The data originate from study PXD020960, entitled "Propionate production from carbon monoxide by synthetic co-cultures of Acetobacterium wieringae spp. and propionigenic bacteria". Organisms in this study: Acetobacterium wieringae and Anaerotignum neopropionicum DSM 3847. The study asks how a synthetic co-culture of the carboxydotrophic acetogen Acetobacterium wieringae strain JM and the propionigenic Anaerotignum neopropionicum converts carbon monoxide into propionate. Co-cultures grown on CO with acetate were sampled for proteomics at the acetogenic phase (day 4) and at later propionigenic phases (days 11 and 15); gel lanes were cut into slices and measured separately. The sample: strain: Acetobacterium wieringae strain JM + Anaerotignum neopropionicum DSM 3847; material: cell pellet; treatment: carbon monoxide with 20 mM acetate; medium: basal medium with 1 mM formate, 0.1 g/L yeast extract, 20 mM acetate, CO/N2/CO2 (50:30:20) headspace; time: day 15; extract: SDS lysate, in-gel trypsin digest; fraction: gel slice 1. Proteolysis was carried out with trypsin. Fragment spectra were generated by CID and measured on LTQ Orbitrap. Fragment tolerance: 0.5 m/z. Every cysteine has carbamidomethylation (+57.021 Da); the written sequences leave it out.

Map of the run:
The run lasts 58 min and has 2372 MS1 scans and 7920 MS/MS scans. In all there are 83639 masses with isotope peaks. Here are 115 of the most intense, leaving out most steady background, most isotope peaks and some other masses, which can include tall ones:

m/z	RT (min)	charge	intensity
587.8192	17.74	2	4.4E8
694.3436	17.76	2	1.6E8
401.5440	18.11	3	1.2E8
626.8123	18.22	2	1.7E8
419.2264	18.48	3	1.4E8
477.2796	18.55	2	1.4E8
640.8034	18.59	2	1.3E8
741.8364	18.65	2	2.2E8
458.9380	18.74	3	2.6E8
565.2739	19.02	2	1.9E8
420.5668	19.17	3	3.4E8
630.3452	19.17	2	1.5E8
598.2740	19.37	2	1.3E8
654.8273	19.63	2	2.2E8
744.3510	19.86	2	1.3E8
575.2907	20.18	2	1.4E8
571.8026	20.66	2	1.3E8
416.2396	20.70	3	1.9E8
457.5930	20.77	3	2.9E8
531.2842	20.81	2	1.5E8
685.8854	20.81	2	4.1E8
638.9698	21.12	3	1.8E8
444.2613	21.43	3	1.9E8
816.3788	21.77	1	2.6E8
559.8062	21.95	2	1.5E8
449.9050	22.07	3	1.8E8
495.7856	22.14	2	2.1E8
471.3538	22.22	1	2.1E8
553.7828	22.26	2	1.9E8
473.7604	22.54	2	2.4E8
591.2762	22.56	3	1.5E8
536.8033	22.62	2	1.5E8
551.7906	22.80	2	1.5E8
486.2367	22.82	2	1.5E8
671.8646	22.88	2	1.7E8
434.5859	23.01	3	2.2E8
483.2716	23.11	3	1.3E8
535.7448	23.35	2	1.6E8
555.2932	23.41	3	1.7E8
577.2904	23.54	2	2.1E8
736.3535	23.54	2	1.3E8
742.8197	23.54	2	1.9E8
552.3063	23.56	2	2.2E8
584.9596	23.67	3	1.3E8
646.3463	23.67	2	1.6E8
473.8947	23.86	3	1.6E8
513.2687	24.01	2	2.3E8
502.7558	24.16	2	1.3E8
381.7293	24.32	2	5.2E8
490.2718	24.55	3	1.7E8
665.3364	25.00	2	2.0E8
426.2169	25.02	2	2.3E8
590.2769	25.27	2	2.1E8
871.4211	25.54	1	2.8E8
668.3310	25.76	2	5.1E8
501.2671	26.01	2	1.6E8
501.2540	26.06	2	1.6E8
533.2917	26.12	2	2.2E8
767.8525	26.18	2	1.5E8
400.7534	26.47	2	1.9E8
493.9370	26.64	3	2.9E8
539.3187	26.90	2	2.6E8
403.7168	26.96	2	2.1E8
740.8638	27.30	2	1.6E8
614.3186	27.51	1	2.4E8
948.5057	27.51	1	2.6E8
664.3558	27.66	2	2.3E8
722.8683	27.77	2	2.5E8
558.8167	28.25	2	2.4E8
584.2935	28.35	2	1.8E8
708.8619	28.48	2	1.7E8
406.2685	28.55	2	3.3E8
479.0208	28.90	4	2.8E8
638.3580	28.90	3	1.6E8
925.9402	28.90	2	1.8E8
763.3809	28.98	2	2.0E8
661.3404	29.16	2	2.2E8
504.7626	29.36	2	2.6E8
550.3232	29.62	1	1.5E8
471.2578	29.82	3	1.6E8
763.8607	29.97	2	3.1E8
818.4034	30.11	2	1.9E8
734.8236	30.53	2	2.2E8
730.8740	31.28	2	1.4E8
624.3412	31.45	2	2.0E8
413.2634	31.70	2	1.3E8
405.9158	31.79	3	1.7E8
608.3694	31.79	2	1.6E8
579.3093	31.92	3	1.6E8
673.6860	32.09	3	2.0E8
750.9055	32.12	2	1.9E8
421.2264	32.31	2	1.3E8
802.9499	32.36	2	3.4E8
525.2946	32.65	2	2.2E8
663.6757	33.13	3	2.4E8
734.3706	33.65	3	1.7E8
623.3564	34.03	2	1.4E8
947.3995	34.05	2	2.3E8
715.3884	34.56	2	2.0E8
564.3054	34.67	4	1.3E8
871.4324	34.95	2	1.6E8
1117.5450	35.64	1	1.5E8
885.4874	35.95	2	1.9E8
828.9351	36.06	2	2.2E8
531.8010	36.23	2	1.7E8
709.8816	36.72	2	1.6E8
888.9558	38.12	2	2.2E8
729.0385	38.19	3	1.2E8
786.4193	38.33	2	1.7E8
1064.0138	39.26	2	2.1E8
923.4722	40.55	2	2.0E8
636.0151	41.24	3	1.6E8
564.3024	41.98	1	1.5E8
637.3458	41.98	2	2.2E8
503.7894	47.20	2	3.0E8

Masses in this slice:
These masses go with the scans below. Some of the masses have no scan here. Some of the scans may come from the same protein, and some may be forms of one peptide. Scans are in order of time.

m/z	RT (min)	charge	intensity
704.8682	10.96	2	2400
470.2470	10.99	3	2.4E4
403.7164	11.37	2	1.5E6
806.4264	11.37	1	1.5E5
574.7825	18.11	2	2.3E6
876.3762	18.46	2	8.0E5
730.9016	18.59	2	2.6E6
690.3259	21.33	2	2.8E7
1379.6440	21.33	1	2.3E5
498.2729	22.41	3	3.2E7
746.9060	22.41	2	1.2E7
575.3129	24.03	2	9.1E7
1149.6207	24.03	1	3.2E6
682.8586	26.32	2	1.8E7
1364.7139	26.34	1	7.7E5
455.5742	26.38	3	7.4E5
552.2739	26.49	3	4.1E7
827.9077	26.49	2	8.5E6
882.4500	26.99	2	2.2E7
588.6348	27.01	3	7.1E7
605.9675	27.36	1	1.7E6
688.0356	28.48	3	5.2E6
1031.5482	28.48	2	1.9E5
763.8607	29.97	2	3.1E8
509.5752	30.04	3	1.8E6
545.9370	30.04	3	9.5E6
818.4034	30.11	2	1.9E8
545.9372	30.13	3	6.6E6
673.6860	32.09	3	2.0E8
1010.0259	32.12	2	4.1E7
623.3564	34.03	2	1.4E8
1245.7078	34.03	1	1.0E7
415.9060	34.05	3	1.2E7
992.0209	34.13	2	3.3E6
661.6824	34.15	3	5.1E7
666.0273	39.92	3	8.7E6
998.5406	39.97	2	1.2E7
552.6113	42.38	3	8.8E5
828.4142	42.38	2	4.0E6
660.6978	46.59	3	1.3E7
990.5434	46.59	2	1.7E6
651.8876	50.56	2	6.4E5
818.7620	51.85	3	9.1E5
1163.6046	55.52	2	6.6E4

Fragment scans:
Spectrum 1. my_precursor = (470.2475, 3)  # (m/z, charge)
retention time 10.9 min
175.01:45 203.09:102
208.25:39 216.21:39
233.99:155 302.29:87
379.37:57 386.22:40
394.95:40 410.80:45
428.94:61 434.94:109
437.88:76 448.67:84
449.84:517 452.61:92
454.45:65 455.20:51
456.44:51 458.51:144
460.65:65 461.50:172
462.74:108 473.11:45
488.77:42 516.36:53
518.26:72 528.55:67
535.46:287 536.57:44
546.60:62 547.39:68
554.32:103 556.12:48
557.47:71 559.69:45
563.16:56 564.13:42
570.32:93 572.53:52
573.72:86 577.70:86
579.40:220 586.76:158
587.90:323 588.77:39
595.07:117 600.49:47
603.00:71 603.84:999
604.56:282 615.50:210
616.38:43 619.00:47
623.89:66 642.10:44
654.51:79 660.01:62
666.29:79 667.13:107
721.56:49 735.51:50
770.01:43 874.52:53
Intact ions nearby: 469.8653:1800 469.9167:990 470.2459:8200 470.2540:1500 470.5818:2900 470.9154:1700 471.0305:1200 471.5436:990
Match: TTNGTKATVSVDSK
Match confidence: confident, 99%
Source protein: Copper amine oxidase-like N-terminal domain-containing protein (CLNEO_01590, A0A136WHZ4, Anaerotignum neopropionicum)
Matched peaks:
603.84  y12++
587.90  b12++
535.46  y5
579.40  b12-H2O++
233.99  y2
595.07  y12-H2O++
203.09  b2
302.29  b6++
654.51  y13++
437.88  b9++
874.52  b9
735.51  y7
536.57  y5 isotope
216.21  y2-H2O

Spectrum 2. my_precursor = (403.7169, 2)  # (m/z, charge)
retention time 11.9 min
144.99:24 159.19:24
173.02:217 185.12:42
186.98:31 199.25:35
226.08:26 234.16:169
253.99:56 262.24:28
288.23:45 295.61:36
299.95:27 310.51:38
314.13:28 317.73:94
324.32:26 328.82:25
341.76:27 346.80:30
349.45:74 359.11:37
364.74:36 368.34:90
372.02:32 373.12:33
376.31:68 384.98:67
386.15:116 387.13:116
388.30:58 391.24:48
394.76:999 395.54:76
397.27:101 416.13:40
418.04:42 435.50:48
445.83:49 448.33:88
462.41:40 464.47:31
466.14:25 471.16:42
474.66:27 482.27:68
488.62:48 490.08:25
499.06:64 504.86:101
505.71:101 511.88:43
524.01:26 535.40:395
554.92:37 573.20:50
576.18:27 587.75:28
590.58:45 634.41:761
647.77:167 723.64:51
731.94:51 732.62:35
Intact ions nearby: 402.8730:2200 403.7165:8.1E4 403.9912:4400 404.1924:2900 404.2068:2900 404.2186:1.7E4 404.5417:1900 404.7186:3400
Match: ATVSVDSK
Match confidence: confident, 99%
Source protein: Copper amine oxidase-like N-terminal domain-containing protein (CLNEO_01590, A0A136WHZ4, Anaerotignum neopropionicum)
Matched peaks:
394.76  precursor-H2O++
634.41  y6
535.40  y5
173.02  b2
234.16  y2
317.73  y6++
368.34  y7++
448.33  y4
573.20  b6

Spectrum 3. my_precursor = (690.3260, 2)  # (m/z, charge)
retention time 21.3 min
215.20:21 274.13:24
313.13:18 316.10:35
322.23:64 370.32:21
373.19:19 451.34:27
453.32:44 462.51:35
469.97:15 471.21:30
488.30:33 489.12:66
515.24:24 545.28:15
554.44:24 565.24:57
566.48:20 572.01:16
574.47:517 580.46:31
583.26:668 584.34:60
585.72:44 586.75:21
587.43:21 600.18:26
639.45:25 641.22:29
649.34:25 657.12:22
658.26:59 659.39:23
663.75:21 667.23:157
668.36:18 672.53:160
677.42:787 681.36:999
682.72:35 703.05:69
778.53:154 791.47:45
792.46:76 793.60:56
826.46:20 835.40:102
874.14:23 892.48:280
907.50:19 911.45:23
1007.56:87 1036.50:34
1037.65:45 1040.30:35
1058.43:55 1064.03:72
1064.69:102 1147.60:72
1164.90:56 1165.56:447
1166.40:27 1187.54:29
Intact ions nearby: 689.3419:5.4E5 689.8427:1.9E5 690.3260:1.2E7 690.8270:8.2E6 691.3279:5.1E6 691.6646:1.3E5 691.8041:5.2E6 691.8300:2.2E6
Match: TITGDGGTPEEFR
Match confidence: confident, 99%
Source protein: Copper amine oxidase-like N-terminal domain-containing protein (CLNEO_01590, A0A136WHZ4, Anaerotignum neopropionicum)
Matched peaks:
681.36  precursor-H2O++
677.42  y5
583.26  y11++
1165.56  y11
892.48  y8
778.53  y6
835.40  y7
1064.69  y10
1007.56  y9
1147.60  y11-H2O
322.23  y2
1058.43  b11
316.10  b3
488.30  b5
580.46  y4
1187.54  b12-H2O
1166.40  y11 isotope
451.34  y3
911.45  b10-H2O
215.20  b2
373.19  b4
545.28  b6

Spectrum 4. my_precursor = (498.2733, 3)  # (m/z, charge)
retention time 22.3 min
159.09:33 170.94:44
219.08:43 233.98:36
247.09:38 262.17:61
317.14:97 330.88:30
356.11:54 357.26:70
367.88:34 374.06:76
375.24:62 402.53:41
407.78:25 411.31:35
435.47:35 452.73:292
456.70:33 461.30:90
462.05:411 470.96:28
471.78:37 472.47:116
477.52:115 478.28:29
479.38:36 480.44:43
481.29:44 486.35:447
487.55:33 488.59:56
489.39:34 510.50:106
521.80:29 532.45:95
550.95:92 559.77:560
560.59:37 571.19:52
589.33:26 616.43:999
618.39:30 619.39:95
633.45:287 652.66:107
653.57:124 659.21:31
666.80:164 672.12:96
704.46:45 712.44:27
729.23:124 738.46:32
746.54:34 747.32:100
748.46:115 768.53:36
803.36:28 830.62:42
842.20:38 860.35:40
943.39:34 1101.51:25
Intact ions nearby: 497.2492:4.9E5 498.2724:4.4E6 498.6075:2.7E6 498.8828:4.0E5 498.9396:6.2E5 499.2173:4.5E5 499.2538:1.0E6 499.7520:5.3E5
Match: CTIVDTGITASVKK
Match confidence: confident, 99%
Source protein: Copper amine oxidase-like N-terminal domain-containing protein (CLNEO_01590, A0A136WHZ4, Anaerotignum neopropionicum)
Matched peaks:
616.43  y12++
559.77  y11++
452.73  y9++
633.45  y6
666.80  y13++
472.47  b9-H2O++
510.50  y10++
747.32  b7
317.14  y6++
532.45  y5
550.95  y11-H2O++
461.30  y4
262.17  b2
481.29  b9++
402.53  y8++
860.35  b8
746.54  y7
589.33  b5

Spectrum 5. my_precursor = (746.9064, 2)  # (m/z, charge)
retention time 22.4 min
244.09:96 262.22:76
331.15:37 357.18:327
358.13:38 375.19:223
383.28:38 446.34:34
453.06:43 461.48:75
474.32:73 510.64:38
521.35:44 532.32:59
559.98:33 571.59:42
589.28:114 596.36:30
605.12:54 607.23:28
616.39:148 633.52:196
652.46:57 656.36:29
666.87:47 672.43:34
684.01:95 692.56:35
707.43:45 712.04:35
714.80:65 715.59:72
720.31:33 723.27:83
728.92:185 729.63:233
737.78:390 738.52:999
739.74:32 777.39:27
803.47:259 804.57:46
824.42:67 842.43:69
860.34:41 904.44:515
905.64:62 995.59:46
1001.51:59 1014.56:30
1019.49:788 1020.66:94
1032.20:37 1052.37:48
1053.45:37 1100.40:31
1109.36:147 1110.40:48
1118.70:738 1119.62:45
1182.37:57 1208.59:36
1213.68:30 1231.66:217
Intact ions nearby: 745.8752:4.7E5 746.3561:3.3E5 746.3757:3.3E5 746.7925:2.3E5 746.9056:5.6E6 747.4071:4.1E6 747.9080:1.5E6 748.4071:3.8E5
Same neutral mass as scan 4, in a different charge state and at about the same time. The peaks in common include that scan's b2, b5, b8, y4, y5, y6, y11++ and y13++.
Match: CTIVDTGITASVKK
Match confidence: confident, 99%
Source protein: Copper amine oxidase-like N-terminal domain-containing protein (CLNEO_01590, A0A136WHZ4, Anaerotignum neopropionicum)
Matched peaks:
1019.49  y10
1118.70  y11
904.44  y9
737.78  precursor-H2O++
357.18  b3-H2O
803.47  y8
375.19  b3
1231.66  y12
633.52  y6
616.39  y6-NH3 or y12++
589.28  b5
244.09  b2-H2O
1020.66  y10 isotope
262.22  b2
461.48  y4
474.32  b4
842.43  b8-H2O
905.64  y9 isotope
532.32  y5
1001.51  y10-H2O
666.87  y13++
804.57  y8 isotope
860.34  b8
358.13  b3-H2O isotope
672.43  b6-H2O
446.34  a4
559.98  y11++
1213.68  y12-H2O
1014.56  b10-H2O

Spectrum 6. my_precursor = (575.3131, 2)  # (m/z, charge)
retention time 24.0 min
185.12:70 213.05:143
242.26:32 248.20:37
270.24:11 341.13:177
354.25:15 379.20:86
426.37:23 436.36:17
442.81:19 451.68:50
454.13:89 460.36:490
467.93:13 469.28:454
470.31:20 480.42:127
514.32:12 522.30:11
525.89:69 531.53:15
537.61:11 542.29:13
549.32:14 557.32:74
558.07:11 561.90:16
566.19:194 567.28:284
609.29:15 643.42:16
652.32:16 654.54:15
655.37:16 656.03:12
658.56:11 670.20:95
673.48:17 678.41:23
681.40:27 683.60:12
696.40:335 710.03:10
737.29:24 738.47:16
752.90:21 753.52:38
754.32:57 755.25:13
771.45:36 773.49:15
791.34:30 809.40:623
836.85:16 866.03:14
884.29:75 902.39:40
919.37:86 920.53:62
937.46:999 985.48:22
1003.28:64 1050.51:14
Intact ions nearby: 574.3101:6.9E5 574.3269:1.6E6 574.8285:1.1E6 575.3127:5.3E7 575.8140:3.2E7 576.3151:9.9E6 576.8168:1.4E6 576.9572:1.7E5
Match: VIQLESTMTK
Match confidence: confident, 99%
Source protein: Copper amine oxidase-like N-terminal domain-containing protein (CLNEO_01590, A0A136WHZ4, Anaerotignum neopropionicum)
Matched peaks:
937.46  y8
809.40  y7
460.36  y8-H2O++
469.28  y8++
696.40  y6
567.28  y5
341.13  b3
213.05  b2
480.42  y4
670.20  b6
454.13  b4
919.37  y8-H2O
379.20  y3
884.29  b8-H2O
185.12  a2
525.89  y9++
754.32  b7-NH3
902.39  b8
753.52  b7-H2O
248.20  y2
771.45  b7
791.34  y7-H2O
678.41  y6-H2O
426.37  a4
985.48  b9-H2O
755.25  b7-NH3 isotope

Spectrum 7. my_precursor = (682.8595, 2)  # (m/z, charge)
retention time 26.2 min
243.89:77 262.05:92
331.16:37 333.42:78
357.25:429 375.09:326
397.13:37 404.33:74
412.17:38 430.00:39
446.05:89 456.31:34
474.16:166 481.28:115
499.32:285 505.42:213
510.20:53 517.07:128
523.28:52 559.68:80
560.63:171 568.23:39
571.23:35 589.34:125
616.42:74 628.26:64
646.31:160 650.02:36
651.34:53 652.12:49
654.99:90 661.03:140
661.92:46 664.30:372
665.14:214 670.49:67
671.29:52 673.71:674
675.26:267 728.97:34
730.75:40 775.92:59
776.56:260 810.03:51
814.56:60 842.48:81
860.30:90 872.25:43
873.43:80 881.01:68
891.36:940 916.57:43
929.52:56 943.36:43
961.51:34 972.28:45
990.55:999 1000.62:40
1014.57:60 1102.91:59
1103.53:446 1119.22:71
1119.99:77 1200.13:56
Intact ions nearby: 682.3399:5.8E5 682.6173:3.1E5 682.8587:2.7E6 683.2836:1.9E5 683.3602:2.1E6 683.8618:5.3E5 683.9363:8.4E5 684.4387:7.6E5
Compared with scan 4, the neutral mass is about 128.09 Da lighter. Shared peaks include scan 4's b2, b5 and b8. Shifted by that mass: scan 4's y6 to 505.42 (y5 here).
Match: CTIVDTGITASVK
Match confidence: confident, 99%
Source protein: Copper amine oxidase-like N-terminal domain-containing protein (CLNEO_01590, A0A136WHZ4, Anaerotignum neopropionicum)
Matched peaks:
990.55  y10
891.36  y9
673.71  precursor-H2O++
1103.53  y11
375.09  b3
675.26  y7
776.56  y8
505.42  y5
474.16  b4
589.34  b5
262.05  b2
860.30  b8
446.05  y9++ or a4
842.48  b8-H2O
873.43  y9-H2O
1014.57  b10-H2O
943.36  b9-H2O
571.23  b5-H2O
961.51  b9

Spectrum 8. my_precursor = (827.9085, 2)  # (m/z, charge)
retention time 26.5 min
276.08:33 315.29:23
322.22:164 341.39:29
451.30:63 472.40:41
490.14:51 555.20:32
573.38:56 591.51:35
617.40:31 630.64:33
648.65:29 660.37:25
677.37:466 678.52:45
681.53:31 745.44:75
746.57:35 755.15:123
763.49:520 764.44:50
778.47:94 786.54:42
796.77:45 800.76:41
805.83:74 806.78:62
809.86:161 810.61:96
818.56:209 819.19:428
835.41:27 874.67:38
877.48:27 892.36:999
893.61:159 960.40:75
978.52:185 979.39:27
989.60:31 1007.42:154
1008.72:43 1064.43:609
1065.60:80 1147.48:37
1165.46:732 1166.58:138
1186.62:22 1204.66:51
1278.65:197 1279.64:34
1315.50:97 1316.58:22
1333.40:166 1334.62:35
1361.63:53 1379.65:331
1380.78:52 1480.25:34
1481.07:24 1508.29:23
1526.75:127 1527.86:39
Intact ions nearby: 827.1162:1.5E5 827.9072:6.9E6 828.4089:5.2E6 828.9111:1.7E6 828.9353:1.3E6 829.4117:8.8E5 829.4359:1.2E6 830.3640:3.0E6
Relative to scan 3, this peptide measures about 275.16 Da heavier. Shared peaks include scan 3's y3, y5, y6, y7, y8, y9, y10 and y11. Shifted by that mass: scan 3's b3 to 591.51 (b5 here), b5 to 763.49 (b7 here).
Match: KFTITGDGGTPEEFR
Match confidence: confident, 99%
Source protein: Copper amine oxidase-like N-terminal domain-containing protein (CLNEO_01590, A0A136WHZ4, Anaerotignum neopropionicum)
Matched peaks:
892.36  y8
1165.46  y11
1064.43  y10
763.49  b7
677.37  y5
819.19  precursor-H2O++
1379.65  y13
1278.65  y12
978.52  b10
322.22  y2
1007.42  y9
1166.58  y11 isotope
1526.75  y14
755.15  y14-H2O++
1315.50  b13-H2O
778.47  y6
1065.60  y10 isotope
745.44  b7-H2O
451.30  y3
573.38  b5-H2O
1361.63  y13-H2O
1380.78  y13 isotope
1204.66  b12
764.44  b7 isotope
678.52  y5 isotope
472.40  b4-H2O
1527.86  y14 isotope
1147.48  y11-H2O
591.51  b5
746.57  b7-H2O isotope
1279.64  y12 isotope
276.08  b2
989.60  y9-H2O
835.41  y7
979.39  b10 isotope
877.48  b9
660.37  y5-NH3
1186.62  b12-H2O

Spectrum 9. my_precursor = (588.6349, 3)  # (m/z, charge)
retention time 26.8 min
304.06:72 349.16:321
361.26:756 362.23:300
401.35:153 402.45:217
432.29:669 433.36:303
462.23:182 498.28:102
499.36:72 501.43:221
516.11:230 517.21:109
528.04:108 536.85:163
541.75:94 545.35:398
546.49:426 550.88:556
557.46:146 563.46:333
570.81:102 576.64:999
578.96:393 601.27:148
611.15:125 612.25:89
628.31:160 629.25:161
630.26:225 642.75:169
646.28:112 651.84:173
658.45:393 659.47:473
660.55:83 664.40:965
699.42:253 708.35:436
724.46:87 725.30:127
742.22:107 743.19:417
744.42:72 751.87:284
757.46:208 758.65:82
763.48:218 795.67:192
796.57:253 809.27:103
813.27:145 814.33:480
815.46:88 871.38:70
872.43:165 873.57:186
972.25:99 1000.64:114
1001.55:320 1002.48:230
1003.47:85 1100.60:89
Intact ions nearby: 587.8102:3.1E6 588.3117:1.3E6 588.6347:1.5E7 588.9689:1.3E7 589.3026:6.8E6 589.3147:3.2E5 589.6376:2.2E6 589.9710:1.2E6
Match: KTVDIAEDEVTTLSDK
Match confidence: confident, 99%
Source protein: Copper amine oxidase-like N-terminal domain-containing protein (CLNEO_01590, A0A136WHZ4, Anaerotignum neopropionicum)
Matched peaks:
664.40  y6
550.88  b10++
708.35  b13++
563.46  y5
349.16  y3
1001.55  b9
751.87  b14++
699.42  b13-H2O++
1002.48  b9 isotope
501.43  b9++
763.48  y7
757.46  b7
462.23  y4
651.84  b12++ or y12-H2O++
872.43  b8
628.31  b6
601.27  b11++
557.46  b5
1100.60  b10
758.65  b7 isotope

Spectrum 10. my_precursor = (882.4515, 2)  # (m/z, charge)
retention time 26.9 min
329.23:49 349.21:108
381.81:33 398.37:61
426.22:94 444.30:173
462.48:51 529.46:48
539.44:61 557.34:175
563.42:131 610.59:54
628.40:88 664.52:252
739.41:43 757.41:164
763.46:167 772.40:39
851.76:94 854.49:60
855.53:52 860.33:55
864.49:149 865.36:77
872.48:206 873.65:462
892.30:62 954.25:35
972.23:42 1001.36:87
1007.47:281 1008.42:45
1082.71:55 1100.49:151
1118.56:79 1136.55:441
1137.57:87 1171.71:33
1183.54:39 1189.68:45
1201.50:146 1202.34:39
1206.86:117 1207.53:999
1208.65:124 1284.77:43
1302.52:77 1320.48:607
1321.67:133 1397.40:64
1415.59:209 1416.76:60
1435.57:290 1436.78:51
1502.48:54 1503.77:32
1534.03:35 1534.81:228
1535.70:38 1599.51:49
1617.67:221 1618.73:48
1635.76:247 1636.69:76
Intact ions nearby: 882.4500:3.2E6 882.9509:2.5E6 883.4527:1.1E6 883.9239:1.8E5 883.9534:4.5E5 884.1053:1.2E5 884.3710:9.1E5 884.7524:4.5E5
The same neutral mass as scan 9, at another charge and at about the same time. The peaks in common include scan 9's b7, b8, b9, b10, y3, y5, y6 and y7.
Match: KTVDIAEDEVTTLSDK
Match confidence: confident, 99%
Source protein: Copper amine oxidase-like N-terminal domain-containing protein (CLNEO_01590, A0A136WHZ4, Anaerotignum neopropionicum)
Matched peaks:
1207.53  y11
1320.48  y12
873.65  precursor-H2O++
1136.55  y10
1435.57  y13
1007.47  y9
664.52  y6
1635.76  y15
1534.81  y14
1617.67  b15
1415.59  b13
872.48  b8
557.34  b5
444.30  b4
763.46  y7
757.41  b7
1100.49  b10
1201.50  b11
1321.67  y12 isotope
563.42  y5
1208.65  y11 isotope
349.21  y3
426.22  b4-H2O
628.40  b6
1001.36  b9
1137.57  y10 isotope
1118.56  y10-H2O
1636.69  y15 isotope
539.44  b5-H2O
1416.76  b13 isotope
854.49  b8-H2O
329.23  b3
529.46  a5
1189.68  y11-H2O
1008.42  y9 isotope
739.41  b7-H2O
1284.77  b12-H2O
1183.54  b11-H2O
1202.34  b11 isotope
1535.70  y14 isotope

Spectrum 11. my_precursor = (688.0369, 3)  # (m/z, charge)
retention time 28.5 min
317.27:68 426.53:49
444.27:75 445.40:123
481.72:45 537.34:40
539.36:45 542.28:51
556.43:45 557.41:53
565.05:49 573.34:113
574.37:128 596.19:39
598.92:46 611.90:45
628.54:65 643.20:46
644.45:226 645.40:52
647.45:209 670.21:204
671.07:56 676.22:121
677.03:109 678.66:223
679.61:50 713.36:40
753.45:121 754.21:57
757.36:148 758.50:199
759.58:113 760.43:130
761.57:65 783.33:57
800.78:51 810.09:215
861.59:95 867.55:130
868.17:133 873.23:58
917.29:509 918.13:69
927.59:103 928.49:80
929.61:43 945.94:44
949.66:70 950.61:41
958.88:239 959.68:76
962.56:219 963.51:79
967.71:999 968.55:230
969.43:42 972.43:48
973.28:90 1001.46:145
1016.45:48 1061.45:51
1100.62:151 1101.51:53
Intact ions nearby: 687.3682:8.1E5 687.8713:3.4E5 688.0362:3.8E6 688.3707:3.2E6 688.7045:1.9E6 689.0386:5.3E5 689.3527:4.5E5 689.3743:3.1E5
Against scan 10, the neutral mass is about 298.20 Da heavier. Recurring here: scan 10's b4, b5, b6, b7, b9 and b10. Moved by the same mass: that scan's y3 to 647.45 (y6 here), y5 to 861.59 (y8 here), y6 to 962.56 (y9 here).
Match: KTVDIAEDEVTTLSDKGIK
Match confidence: confident, 99%
Source protein: Copper amine oxidase-like N-terminal domain-containing protein (CLNEO_01590, A0A136WHZ4, Anaerotignum neopropionicum)
Matched peaks:
967.71  y18++
917.29  y17++
644.45  y12-H2O++
962.56  y9
810.09  y15++
647.45  y6
1100.62  b10
757.36  b7
1001.46  b9
760.43  y7
867.55  y16++
445.40  y4
753.45  y14++
861.59  y8
963.51  y9 isotope
444.27  b4
317.27  y3
761.57  y7 isotope
628.54  b6
1101.51  b10 isotope
557.41  b5
481.72  y9++
539.36  b5-H2O

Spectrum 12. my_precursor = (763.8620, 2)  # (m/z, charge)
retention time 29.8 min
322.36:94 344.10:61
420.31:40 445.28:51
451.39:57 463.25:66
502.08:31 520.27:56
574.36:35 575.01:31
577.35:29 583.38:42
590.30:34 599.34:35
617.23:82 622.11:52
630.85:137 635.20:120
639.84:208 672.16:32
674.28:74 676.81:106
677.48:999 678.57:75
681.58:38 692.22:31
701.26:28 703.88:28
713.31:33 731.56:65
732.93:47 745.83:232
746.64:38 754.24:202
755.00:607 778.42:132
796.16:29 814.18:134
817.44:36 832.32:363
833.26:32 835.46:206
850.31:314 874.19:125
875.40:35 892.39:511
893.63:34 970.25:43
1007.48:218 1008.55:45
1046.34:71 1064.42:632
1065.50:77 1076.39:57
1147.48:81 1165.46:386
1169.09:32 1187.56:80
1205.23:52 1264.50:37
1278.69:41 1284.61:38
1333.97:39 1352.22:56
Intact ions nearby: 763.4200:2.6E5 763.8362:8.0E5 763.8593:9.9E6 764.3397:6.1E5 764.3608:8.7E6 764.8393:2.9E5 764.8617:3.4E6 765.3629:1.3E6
Against scan 8, the neutral mass is about 128.09 Da lighter. Recurring here: that scan's y5, y6, y7, y8, y9, y10, y11 and y12. Moved by the same mass: that scan's b5 to 463.25 (b4 here), b7 to 635.20 (b6 here), b10 to 850.31 (b9 here), b12 to 1076.39 (b11 here).
Match: FTITGDGGTPEEFR
Match confidence: confident, 99%
Source protein: Copper amine oxidase-like N-terminal domain-containing protein (CLNEO_01590, A0A136WHZ4, Anaerotignum neopropionicum)
Matched peaks:
677.48  y5
1064.42  y10
755.00  precursor-H2O++
892.39  y8
1165.46  y11
832.32  b9-H2O
850.31  b9
1007.48  y9
639.84  y12++
835.46  y7
630.85  y12-H2O++
778.42  y6
635.20  b6
322.36  y2
617.23  b6-H2O
1147.48  y11-H2O
1187.56  b12-H2O
1065.50  y10 isotope
678.57  y5 isotope
674.28  b7-H2O
1046.34  y10-H2O
463.25  b4
344.10  b3-H2O
1076.39  b11
451.39  y3
520.27  b5
445.28  b4-H2O
1008.55  y9 isotope
583.38  y11++
1278.69  y12
817.44  y7-H2O
833.26  b9-H2O isotope
692.22  b7

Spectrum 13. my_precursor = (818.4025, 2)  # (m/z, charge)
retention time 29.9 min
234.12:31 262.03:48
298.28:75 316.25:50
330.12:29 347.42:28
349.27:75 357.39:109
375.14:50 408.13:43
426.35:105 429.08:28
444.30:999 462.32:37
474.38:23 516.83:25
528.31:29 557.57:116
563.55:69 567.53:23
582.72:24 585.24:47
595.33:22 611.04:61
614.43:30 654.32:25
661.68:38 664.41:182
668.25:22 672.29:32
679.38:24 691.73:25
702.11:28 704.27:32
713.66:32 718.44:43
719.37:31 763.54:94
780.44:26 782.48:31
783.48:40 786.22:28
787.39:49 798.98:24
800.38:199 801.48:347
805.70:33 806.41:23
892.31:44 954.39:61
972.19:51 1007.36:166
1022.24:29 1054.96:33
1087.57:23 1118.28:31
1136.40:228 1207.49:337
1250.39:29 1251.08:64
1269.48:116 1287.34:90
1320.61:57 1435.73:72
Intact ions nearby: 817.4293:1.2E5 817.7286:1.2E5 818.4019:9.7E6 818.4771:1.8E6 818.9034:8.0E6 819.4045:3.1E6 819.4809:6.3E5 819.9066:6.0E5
Compared with scan 9, the neutral mass is about 128.09 Da lighter. Shared peaks include that scan's y3, y4, y6 and y7. Moved by the same mass: scan 9's b5 to 429.08 (b4 here).
Match: TVDIAEDEVTTLSDK
Match confidence: confident, 99%
Source protein: Copper amine oxidase-like N-terminal domain-containing protein (CLNEO_01590, A0A136WHZ4, Anaerotignum neopropionicum)
Matched peaks:
444.30  y4-H2O
1207.49  y11
1136.40  y10
664.41  y6
1007.36  y9
1269.48  b12-H2O
763.54  y7
1287.34  b12
349.27  y3
298.28  b3-H2O
1435.73  y13
954.39  b9-H2O
1320.61  y12
316.25  b3
262.03  y2
718.44  y13++
462.32  y4
429.08  b4

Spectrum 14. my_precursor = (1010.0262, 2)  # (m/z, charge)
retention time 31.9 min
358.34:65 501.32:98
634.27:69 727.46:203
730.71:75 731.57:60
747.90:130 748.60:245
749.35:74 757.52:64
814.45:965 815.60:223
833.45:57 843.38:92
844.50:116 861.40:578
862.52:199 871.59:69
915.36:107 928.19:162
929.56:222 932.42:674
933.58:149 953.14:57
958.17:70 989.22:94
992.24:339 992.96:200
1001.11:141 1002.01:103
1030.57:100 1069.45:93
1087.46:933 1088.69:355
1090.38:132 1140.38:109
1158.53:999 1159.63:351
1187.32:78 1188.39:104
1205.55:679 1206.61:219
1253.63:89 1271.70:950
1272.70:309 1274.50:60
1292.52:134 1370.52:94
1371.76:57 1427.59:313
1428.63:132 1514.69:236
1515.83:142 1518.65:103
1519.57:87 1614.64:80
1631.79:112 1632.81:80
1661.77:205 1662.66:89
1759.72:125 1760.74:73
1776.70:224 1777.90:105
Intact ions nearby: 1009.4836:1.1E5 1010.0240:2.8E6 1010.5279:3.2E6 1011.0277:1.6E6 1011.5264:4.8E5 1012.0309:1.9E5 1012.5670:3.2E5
Match: NKDFSGVIAGTDSPELQLK
Match confidence: confident, 99%
Source protein: Copper amine oxidase-like N-terminal domain-containing protein (CLNEO_01590, A0A136WHZ4, Anaerotignum neopropionicum)
Matched peaks:
1158.53  y11
814.45  y7
1271.70  y12
1087.46  y10
1205.55  b12
932.42  b9
861.40  b8
1159.63  y11 isotope
1427.59  y14
1272.70  y12 isotope
1514.69  y15
1776.70  y17
815.60  y7 isotope
929.56  y8
1206.61  b12 isotope
1661.77  y16
727.46  y6
862.52  b8 isotope
933.58  b9 isotope
1515.83  y15 isotope
1001.11  precursor-H2O++
1292.52  b13
1428.63  y14 isotope
1090.38  b11
1759.72  b17
844.50  b8-NH3
1631.79  b16
915.36  b9-NH3
1188.39  b12-NH3
1518.65  b15
1030.57  y9
501.32  y4
989.22  b10
1370.52  y13
1069.45  y10-H2O
843.38  b8-H2O
1253.63  y12-H2O
1662.66  y16 isotope
1519.57  b15 isotope
1614.64  b16-NH3
1632.81  b16 isotope
1187.32  b12-H2O
1760.74  b17 isotope
358.34  b3
1274.50  b13-H2O
833.45  a8
953.14  y18++

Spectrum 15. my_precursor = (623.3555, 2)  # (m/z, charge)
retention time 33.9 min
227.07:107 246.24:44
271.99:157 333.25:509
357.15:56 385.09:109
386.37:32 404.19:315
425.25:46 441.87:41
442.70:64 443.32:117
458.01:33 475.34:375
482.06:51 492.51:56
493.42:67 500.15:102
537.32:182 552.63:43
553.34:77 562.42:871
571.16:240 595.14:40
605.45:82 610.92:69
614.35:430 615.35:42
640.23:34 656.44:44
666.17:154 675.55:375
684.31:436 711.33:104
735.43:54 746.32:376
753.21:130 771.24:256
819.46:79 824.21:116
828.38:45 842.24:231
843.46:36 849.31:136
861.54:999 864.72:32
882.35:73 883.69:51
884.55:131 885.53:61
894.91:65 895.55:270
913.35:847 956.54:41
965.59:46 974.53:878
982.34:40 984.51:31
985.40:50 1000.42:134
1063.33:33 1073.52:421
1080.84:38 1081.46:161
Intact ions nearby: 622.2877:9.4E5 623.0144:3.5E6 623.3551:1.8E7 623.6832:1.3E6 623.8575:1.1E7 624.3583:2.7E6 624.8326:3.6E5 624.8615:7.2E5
Match: TAVLDALSAASVK
Match confidence: confident, 99%
Source protein: Copper amine oxidase-like N-terminal domain-containing protein (CLNEO_01590, A0A136WHZ4, Anaerotignum neopropionicum)
Matched peaks:
861.54  y9
974.53  y10
562.42  y6
913.35  b10
333.25  y3
684.31  b7
614.35  precursor-H2O++
1073.52  y11
746.32  y8
475.34  y5
675.55  y7
404.19  y4
895.55  b10-H2O
771.24  b8
571.16  b6
842.24  b9
537.32  y11++
1081.46  b12-H2O
271.99  b3
666.17  b7-H2O
1000.42  b11
753.21  b8-H2O
824.21  b9-H2O
385.09  b4
500.15  b5
553.34  b6-H2O
357.15  a4
482.06  b5-H2O
246.24  y2
956.54  y10-H2O
982.34  b11-H2O

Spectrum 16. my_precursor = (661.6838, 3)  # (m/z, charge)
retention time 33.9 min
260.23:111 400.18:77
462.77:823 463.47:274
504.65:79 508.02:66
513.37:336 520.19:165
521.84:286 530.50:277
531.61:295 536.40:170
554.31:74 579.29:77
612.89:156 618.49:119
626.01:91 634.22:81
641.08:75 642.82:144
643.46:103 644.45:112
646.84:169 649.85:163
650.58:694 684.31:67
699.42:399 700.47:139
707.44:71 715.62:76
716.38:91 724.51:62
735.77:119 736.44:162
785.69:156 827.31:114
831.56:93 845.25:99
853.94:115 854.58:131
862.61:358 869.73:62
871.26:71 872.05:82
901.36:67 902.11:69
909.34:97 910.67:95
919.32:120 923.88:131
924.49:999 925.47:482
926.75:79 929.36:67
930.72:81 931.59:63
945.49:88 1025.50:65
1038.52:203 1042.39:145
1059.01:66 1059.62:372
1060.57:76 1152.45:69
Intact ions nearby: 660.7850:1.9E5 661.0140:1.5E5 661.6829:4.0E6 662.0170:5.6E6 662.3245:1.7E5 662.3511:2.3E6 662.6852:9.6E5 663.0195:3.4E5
Match: IKTAVGNFNNPQYFELK
Match confidence: confident, 99%
Source protein: Copper amine oxidase-like N-terminal domain-containing protein (CLNEO_01590, A0A136WHZ4, Anaerotignum neopropionicum)
Matched peaks:
924.49  y7
462.77  y7++
650.58  y10++
925.47  y7 isotope
699.42  y5
1059.62  b10
862.61  b15++
513.37  b5
530.50  b10++
1038.52  y8
536.40  y4
520.19  y8++
785.69  y13++
642.82  b12++
700.47  y5 isotope
919.32  b16++
735.77  y12++
260.23  y2
831.56  b8
945.49  b9
1060.57  b10 isotope
707.44  y11++
684.31  b7
724.51  b13++

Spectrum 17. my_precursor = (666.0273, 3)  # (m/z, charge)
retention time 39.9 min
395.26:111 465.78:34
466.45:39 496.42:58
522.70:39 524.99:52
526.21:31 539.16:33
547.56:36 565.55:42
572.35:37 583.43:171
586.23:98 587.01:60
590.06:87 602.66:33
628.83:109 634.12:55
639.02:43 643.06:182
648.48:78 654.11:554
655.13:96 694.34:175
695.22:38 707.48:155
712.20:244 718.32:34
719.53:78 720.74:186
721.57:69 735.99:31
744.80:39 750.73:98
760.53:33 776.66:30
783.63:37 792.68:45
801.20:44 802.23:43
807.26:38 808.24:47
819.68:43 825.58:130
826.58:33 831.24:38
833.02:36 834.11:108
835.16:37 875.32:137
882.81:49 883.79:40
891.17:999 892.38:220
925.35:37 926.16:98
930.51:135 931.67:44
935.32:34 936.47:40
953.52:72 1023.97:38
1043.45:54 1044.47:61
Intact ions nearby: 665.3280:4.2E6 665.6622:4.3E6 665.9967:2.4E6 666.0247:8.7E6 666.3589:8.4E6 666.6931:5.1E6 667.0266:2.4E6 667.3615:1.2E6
Match: LVKDDLFVIQLESTM(ox)TK
Match confidence: confident, 99%
Source protein: Copper amine oxidase-like N-terminal domain-containing protein (CLNEO_01590, A0A136WHZ4, Anaerotignum neopropionicum)
Matched peaks:
712.20  y6
643.06  b11++
694.34  y6-H2O
583.43  y5 or y10++
707.48  b12++
875.32  b15++
930.51  b8
825.58  y7
395.26  y3
586.23  b10++
953.52  y8
496.42  y4
931.67  b8 isotope
695.22  y6-H2O isotope
826.58  y7 isotope

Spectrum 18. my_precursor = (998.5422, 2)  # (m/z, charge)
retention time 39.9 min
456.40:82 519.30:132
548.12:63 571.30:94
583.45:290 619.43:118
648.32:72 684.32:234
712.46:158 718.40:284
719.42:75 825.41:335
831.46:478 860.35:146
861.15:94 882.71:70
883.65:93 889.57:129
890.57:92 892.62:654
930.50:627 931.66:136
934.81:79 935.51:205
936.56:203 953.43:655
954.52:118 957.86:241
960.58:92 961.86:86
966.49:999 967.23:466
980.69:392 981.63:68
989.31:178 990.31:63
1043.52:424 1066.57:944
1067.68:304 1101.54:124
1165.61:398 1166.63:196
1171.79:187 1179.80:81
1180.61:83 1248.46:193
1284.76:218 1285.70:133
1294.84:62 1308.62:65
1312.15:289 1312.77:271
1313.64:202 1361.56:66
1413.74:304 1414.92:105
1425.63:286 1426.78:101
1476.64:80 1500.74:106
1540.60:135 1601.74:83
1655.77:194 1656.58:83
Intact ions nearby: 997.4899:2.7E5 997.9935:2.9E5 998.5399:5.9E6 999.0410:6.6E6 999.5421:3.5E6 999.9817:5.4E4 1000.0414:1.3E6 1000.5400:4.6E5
The same neutral mass as scan 17, in a different charge state and at about the same time. The peaks in common include scan 17's b8, y6, y7 and y8.
Match: LVKDDLFVIQLESTM(ox)TK
Match confidence: confident, 99%
Source protein: Copper amine oxidase-like N-terminal domain-containing protein (CLNEO_01590, A0A136WHZ4, Anaerotignum neopropionicum)
Matched peaks:
1066.57  y9
953.43  y8
892.62  y15++
930.50  b8
831.46  b7
1043.52  b9
1165.61  y10
825.41  y7
1067.68  y9 isotope
1413.74  b12
583.45  y10++ or y5
1425.63  y12
1312.77  y11
684.32  b6
1284.76  b11
935.51  y8-H2O
1313.64  y11 isotope
1166.63  y10 isotope
1655.77  y14
1171.79  b10
712.46  y6
931.66  b8 isotope
1285.70  b11 isotope
954.52  y8 isotope
1500.74  b13
1414.92  b12 isotope
1426.78  y12 isotope
571.30  b5
883.65  y15-H2O++
1656.58  y14 isotope
1601.74  b14
456.40  b4
1294.84  y11-H2O

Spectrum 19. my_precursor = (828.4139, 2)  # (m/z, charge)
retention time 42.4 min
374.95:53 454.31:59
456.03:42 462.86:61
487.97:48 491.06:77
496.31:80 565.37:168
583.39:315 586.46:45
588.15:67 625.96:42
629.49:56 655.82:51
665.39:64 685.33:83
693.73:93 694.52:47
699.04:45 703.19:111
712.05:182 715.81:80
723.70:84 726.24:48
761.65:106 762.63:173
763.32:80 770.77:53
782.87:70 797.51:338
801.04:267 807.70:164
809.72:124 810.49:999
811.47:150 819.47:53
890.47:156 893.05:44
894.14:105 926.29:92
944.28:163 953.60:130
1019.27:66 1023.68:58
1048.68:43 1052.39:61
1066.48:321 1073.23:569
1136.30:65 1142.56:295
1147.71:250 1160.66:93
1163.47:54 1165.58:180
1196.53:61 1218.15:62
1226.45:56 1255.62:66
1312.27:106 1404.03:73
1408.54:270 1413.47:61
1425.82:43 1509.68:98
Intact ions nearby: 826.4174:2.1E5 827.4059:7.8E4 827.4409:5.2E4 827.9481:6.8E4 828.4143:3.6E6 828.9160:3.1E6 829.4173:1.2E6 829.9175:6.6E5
Compared with scan 17, the neutral mass is about 340.25 Da lighter. The peaks in common include that scan's y4, y6 and y8.
Match: DDLFVIQLESTM(ox)TK
Match confidence: confident, 99%
Source protein: Copper amine oxidase-like N-terminal domain-containing protein (CLNEO_01590, A0A136WHZ4, Anaerotignum neopropionicum)
Matched peaks:
1073.23  b9
1066.48  y9
583.39  y10++ or y5
1142.56  b10-H2O
1408.54  b12
712.05  y6
1165.58  y10
944.28  b8
953.60  y8
703.19  b6
1509.68  b13
1160.66  b10
926.29  b8-H2O
685.33  b6-H2O
496.31  y4
491.06  b4
770.77  y13++
819.47  precursor-H2O++
1425.82  y12

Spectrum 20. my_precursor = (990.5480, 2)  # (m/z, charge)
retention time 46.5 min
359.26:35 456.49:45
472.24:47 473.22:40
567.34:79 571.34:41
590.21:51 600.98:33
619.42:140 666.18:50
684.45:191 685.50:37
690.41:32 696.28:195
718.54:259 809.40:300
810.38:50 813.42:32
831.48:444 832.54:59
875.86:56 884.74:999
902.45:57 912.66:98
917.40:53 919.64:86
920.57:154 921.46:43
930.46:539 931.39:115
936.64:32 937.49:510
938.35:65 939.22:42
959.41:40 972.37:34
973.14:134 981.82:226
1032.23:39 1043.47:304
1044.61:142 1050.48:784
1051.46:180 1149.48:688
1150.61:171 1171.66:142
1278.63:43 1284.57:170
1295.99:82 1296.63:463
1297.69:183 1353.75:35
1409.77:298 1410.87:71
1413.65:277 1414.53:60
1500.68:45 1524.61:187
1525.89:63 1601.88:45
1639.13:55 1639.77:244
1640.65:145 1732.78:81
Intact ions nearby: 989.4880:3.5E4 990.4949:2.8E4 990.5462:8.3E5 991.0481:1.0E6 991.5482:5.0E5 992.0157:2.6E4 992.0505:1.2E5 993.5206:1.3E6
Relative to scan 17, the neutral mass is about 15.98 Da lighter. Shared peaks include that scan's b8. Shifted by that mass: that scan's y6 to 696.28, y7 to 809.40, y8 to 937.49.
Match: LVKDDLFVIQLESTMTK
Match confidence: probable, 90%
Source protein: Copper amine oxidase-like N-terminal domain-containing protein (CLNEO_01590, A0A136WHZ4, Anaerotignum neopropionicum)
Matched peaks:
884.74  y15++
1050.48  y9
1149.48  y10
930.46  b8
937.49  y8
1296.63  y11
831.48  b7
1043.47  b9
809.40  y7
1409.77  y12
1413.65  b12
1639.77  y14
981.82  precursor-H2O++
696.28  y6
684.45  b6
1524.61  y13
1297.69  y11 isotope
1051.46  y9 isotope
1150.61  y10 isotope
1284.57  b11
1640.65  y14 isotope
1044.61  b9 isotope
1171.66  b10
931.39  b8 isotope
912.66  b8-H2O
1732.78  b15
567.34  y5
1410.87  y12 isotope
938.35  y8 isotope
1414.53  b12 isotope
832.54  b7 isotope
902.45  a8
666.18  b6-H2O
810.38  y7 isotope
1601.88  b14
1500.68  b13
1278.63  y11-H2O
571.34  b5
685.50  b6 isotope
813.42  b7-H2O

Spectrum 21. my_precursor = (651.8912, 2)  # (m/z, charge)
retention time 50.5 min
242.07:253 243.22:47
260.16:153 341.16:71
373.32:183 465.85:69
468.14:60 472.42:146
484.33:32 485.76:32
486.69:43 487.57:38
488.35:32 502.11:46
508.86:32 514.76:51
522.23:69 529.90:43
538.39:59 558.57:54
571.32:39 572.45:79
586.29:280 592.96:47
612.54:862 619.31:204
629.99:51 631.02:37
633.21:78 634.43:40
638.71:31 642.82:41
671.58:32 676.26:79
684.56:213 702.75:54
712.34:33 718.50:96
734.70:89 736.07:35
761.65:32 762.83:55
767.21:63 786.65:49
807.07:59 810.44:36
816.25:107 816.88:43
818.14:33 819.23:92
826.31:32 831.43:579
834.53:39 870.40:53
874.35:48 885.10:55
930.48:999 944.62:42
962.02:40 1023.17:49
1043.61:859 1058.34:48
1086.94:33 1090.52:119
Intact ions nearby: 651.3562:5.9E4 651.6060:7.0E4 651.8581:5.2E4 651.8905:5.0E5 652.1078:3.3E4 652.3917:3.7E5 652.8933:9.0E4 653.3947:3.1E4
Relative to scan 20, this peptide measures about 677.31 Da lighter. Shared peaks include that scan's b5, b6, b7, b8 and b9. Shifted by that mass: scan 20's y8 to 260.16 (y2 here), y9 to 373.32 (y3 here), y10 to 472.42 (y4 here), y11 to 619.31 (y5 here).
Match: LVKDDLFVIQL
Match confidence: confident, 99%
Source protein: Copper amine oxidase-like N-terminal domain-containing protein (CLNEO_01590, A0A136WHZ4, Anaerotignum neopropionicum)
Matched peaks:
930.48  b8
1043.61  b9
831.43  b7
586.29  b10++ or y10-H2O++
242.07  y2-H2O
684.56  b6
619.31  y5
373.32  y3
260.16  y2
472.42  y4
1090.52  y9
341.16  b3
944.62  y8-H2O
571.32  b5

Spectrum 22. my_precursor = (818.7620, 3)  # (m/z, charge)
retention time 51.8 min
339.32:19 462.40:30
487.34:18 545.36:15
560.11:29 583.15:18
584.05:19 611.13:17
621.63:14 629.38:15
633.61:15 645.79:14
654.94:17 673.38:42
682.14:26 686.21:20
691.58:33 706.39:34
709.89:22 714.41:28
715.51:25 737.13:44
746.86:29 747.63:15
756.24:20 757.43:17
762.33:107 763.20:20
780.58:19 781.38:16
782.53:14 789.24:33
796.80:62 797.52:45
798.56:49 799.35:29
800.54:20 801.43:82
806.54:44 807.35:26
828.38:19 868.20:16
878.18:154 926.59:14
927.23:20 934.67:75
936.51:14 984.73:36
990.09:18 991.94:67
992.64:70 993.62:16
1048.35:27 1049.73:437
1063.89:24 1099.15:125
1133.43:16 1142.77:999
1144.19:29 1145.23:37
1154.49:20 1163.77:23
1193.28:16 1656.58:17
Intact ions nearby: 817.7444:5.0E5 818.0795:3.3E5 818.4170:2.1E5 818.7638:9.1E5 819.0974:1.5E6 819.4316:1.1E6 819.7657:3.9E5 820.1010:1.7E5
Match: AVSVDDLVYCTIVDTGITASVKK
Match confidence: confident, 99%
Source protein: Copper amine oxidase-like N-terminal domain-containing protein (CLNEO_01590, A0A136WHZ4, Anaerotignum neopropionicum)
Matched peaks:
1142.77  y21++
1049.73  y19++
878.18  y16++
1099.15  y20++
762.33  y21+++
934.67  y17++
991.94  y18++
746.86  y14++
560.11  y11++
1154.49  b22++

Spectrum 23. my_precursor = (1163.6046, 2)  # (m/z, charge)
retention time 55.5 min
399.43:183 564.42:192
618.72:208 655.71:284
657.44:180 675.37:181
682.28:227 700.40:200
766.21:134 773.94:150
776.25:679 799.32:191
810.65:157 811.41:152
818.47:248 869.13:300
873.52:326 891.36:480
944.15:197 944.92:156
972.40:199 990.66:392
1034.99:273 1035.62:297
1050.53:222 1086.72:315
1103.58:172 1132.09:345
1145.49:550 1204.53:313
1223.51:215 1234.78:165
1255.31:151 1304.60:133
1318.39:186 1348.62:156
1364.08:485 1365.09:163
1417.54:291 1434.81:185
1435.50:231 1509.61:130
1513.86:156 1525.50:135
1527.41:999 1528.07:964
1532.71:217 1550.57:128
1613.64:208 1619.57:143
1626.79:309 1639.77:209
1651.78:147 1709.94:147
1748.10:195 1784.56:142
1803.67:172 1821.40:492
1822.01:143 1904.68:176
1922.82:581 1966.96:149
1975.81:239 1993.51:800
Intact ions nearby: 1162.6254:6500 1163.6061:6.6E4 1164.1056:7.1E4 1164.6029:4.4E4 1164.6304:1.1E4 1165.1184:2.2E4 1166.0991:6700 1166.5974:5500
Against scan 7, the neutral mass is about 961.49 Da heavier. Recurring here: scan 7's y7, y8, y9, y10 and y11. Moved by the same mass: that scan's b2 to 1223.51 (b11 here), b4 to 1435.50 (b13 here), b5 to 1550.57 (b14 here), b8 to 1822.01 (b17 here), b9 to 1922.82 (b18 here).
Match: AVSVDDLVYCTIVDTGITASVK
Match confidence: confident, 99%
Source protein: Copper amine oxidase-like N-terminal domain-containing protein (CLNEO_01590, A0A136WHZ4, Anaerotignum neopropionicum)
Matched peaks:
1527.41  y14
776.25  y8
1922.82  b18
891.36  y9
990.66  y10
1204.53  y12
1626.79  y15
1417.54  b13-H2O
1034.99  y19++
1975.81  b19-H2O
1435.50  b13
682.28  b7-H2O
1532.71  b14-H2O
1223.51  b11
700.40  b7
972.40  y10-H2O
944.15  b9-H2O
799.32  b8
1318.39  b12-H2O
675.37  y7
1904.68  b18-H2O
1803.67  b17-H2O
1103.58  y11
1651.78  b15
1822.01  b17
1509.61  y14-H2O
1550.57  b14

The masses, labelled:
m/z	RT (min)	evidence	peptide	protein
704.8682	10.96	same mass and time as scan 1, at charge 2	TTNGTKATVSVDSK	Copper amine oxidase-like N-terminal domain-containing protein (A0A136WHZ4)
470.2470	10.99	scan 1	TTNGTKATVSVDSK	Copper amine oxidase-like N-terminal domain-containing protein (A0A136WHZ4)
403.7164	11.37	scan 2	ATVSVDSK	Copper amine oxidase-like N-terminal domain-containing protein (A0A136WHZ4)
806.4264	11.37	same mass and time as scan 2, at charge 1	ATVSVDSK	Copper amine oxidase-like N-terminal domain-containing protein (A0A136WHZ4)
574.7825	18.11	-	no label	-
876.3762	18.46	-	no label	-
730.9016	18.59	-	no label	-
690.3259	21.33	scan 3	TITGDGGTPEEFR	Copper amine oxidase-like N-terminal domain-containing protein (A0A136WHZ4)
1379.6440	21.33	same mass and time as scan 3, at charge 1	TITGDGGTPEEFR	Copper amine oxidase-like N-terminal domain-containing protein (A0A136WHZ4)
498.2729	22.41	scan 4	CTIVDTGITASVKK	Copper amine oxidase-like N-terminal domain-containing protein (A0A136WHZ4)
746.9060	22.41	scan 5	CTIVDTGITASVKK	Copper amine oxidase-like N-terminal domain-containing protein (A0A136WHZ4)
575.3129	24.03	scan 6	VIQLESTMTK	Copper amine oxidase-like N-terminal domain-containing protein (A0A136WHZ4)
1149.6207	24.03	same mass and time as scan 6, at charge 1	VIQLESTMTK	Copper amine oxidase-like N-terminal domain-containing protein (A0A136WHZ4)
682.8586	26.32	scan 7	CTIVDTGITASVK	Copper amine oxidase-like N-terminal domain-containing protein (A0A136WHZ4)
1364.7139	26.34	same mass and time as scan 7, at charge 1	CTIVDTGITASVK	Copper amine oxidase-like N-terminal domain-containing protein (A0A136WHZ4)
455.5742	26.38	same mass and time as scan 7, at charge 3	CTIVDTGITASVK	Copper amine oxidase-like N-terminal domain-containing protein (A0A136WHZ4)
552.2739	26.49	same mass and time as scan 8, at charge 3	KFTITGDGGTPEEFR	Copper amine oxidase-like N-terminal domain-containing protein (A0A136WHZ4)
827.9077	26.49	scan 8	KFTITGDGGTPEEFR	Copper amine oxidase-like N-terminal domain-containing protein (A0A136WHZ4)
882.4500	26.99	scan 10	KTVDIAEDEVTTLSDK	Copper amine oxidase-like N-terminal domain-containing protein (A0A136WHZ4)
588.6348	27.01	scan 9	KTVDIAEDEVTTLSDK	Copper amine oxidase-like N-terminal domain-containing protein (A0A136WHZ4)
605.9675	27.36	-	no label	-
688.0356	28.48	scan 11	KTVDIAEDEVTTLSDKGIK	Copper amine oxidase-like N-terminal domain-containing protein (A0A136WHZ4)
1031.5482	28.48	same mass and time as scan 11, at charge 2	KTVDIAEDEVTTLSDKGIK	Copper amine oxidase-like N-terminal domain-containing protein (A0A136WHZ4)
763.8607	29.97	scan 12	FTITGDGGTPEEFR	Copper amine oxidase-like N-terminal domain-containing protein (A0A136WHZ4)
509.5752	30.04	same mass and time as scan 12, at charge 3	FTITGDGGTPEEFR	Copper amine oxidase-like N-terminal domain-containing protein (A0A136WHZ4)
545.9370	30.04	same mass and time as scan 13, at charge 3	TVDIAEDEVTTLSDK	Copper amine oxidase-like N-terminal domain-containing protein (A0A136WHZ4)
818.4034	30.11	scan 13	TVDIAEDEVTTLSDK	Copper amine oxidase-like N-terminal domain-containing protein (A0A136WHZ4)
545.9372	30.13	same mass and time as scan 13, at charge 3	TVDIAEDEVTTLSDK	Copper amine oxidase-like N-terminal domain-containing protein (A0A136WHZ4)
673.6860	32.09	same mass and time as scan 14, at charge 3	NKDFSGVIAGTDSPELQLK	Copper amine oxidase-like N-terminal domain-containing protein (A0A136WHZ4)
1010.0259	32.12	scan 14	NKDFSGVIAGTDSPELQLK	Copper amine oxidase-like N-terminal domain-containing protein (A0A136WHZ4)
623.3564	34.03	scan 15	TAVLDALSAASVK	Copper amine oxidase-like N-terminal domain-containing protein (A0A136WHZ4)
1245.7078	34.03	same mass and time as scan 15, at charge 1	TAVLDALSAASVK	Copper amine oxidase-like N-terminal domain-containing protein (A0A136WHZ4)
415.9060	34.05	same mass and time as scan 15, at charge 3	TAVLDALSAASVK	Copper amine oxidase-like N-terminal domain-containing protein (A0A136WHZ4)
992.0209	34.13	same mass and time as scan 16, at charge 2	IKTAVGNFNNPQYFELK	Copper amine oxidase-like N-terminal domain-containing protein (A0A136WHZ4)
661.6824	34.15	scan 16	IKTAVGNFNNPQYFELK	Copper amine oxidase-like N-terminal domain-containing protein (A0A136WHZ4)
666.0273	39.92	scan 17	LVKDDLFVIQLESTM(ox)TK	Copper amine oxidase-like N-terminal domain-containing protein (A0A136WHZ4)
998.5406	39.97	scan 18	LVKDDLFVIQLESTM(ox)TK	Copper amine oxidase-like N-terminal domain-containing protein (A0A136WHZ4)
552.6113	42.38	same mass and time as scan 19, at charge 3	DDLFVIQLESTM(ox)TK	Copper amine oxidase-like N-terminal domain-containing protein (A0A136WHZ4)
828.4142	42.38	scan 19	DDLFVIQLESTM(ox)TK	Copper amine oxidase-like N-terminal domain-containing protein (A0A136WHZ4)
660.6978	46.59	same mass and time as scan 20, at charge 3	LVKDDLFVIQLESTMTK	Copper amine oxidase-like N-terminal domain-containing protein (A0A136WHZ4)
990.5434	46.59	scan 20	LVKDDLFVIQLESTMTK	Copper amine oxidase-like N-terminal domain-containing protein (A0A136WHZ4)
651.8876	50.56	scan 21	LVKDDLFVIQL	Copper amine oxidase-like N-terminal domain-containing protein (A0A136WHZ4)
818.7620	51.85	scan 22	AVSVDDLVYCTIVDTGITASVKK	Copper amine oxidase-like N-terminal domain-containing protein (A0A136WHZ4)
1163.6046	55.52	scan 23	AVSVDDLVYCTIVDTGITASVK	Copper amine oxidase-like N-terminal domain-containing protein (A0A136WHZ4)

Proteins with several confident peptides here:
- Scans 1, 2, 3, 4, 5, 6, 7, 8, 9, 10, 11, 12, 13, 14, 15, 16, 17, 18, 19, 20, 21, 22 and 23: 19 peptides of Copper amine oxidase-like N-terminal domain-containing protein (CLNEO_01590, A0A136WHZ4, Anaerotignum neopropionicum). These scans cover residues 41-59, 87-99 and 150-253 of its 802 residues.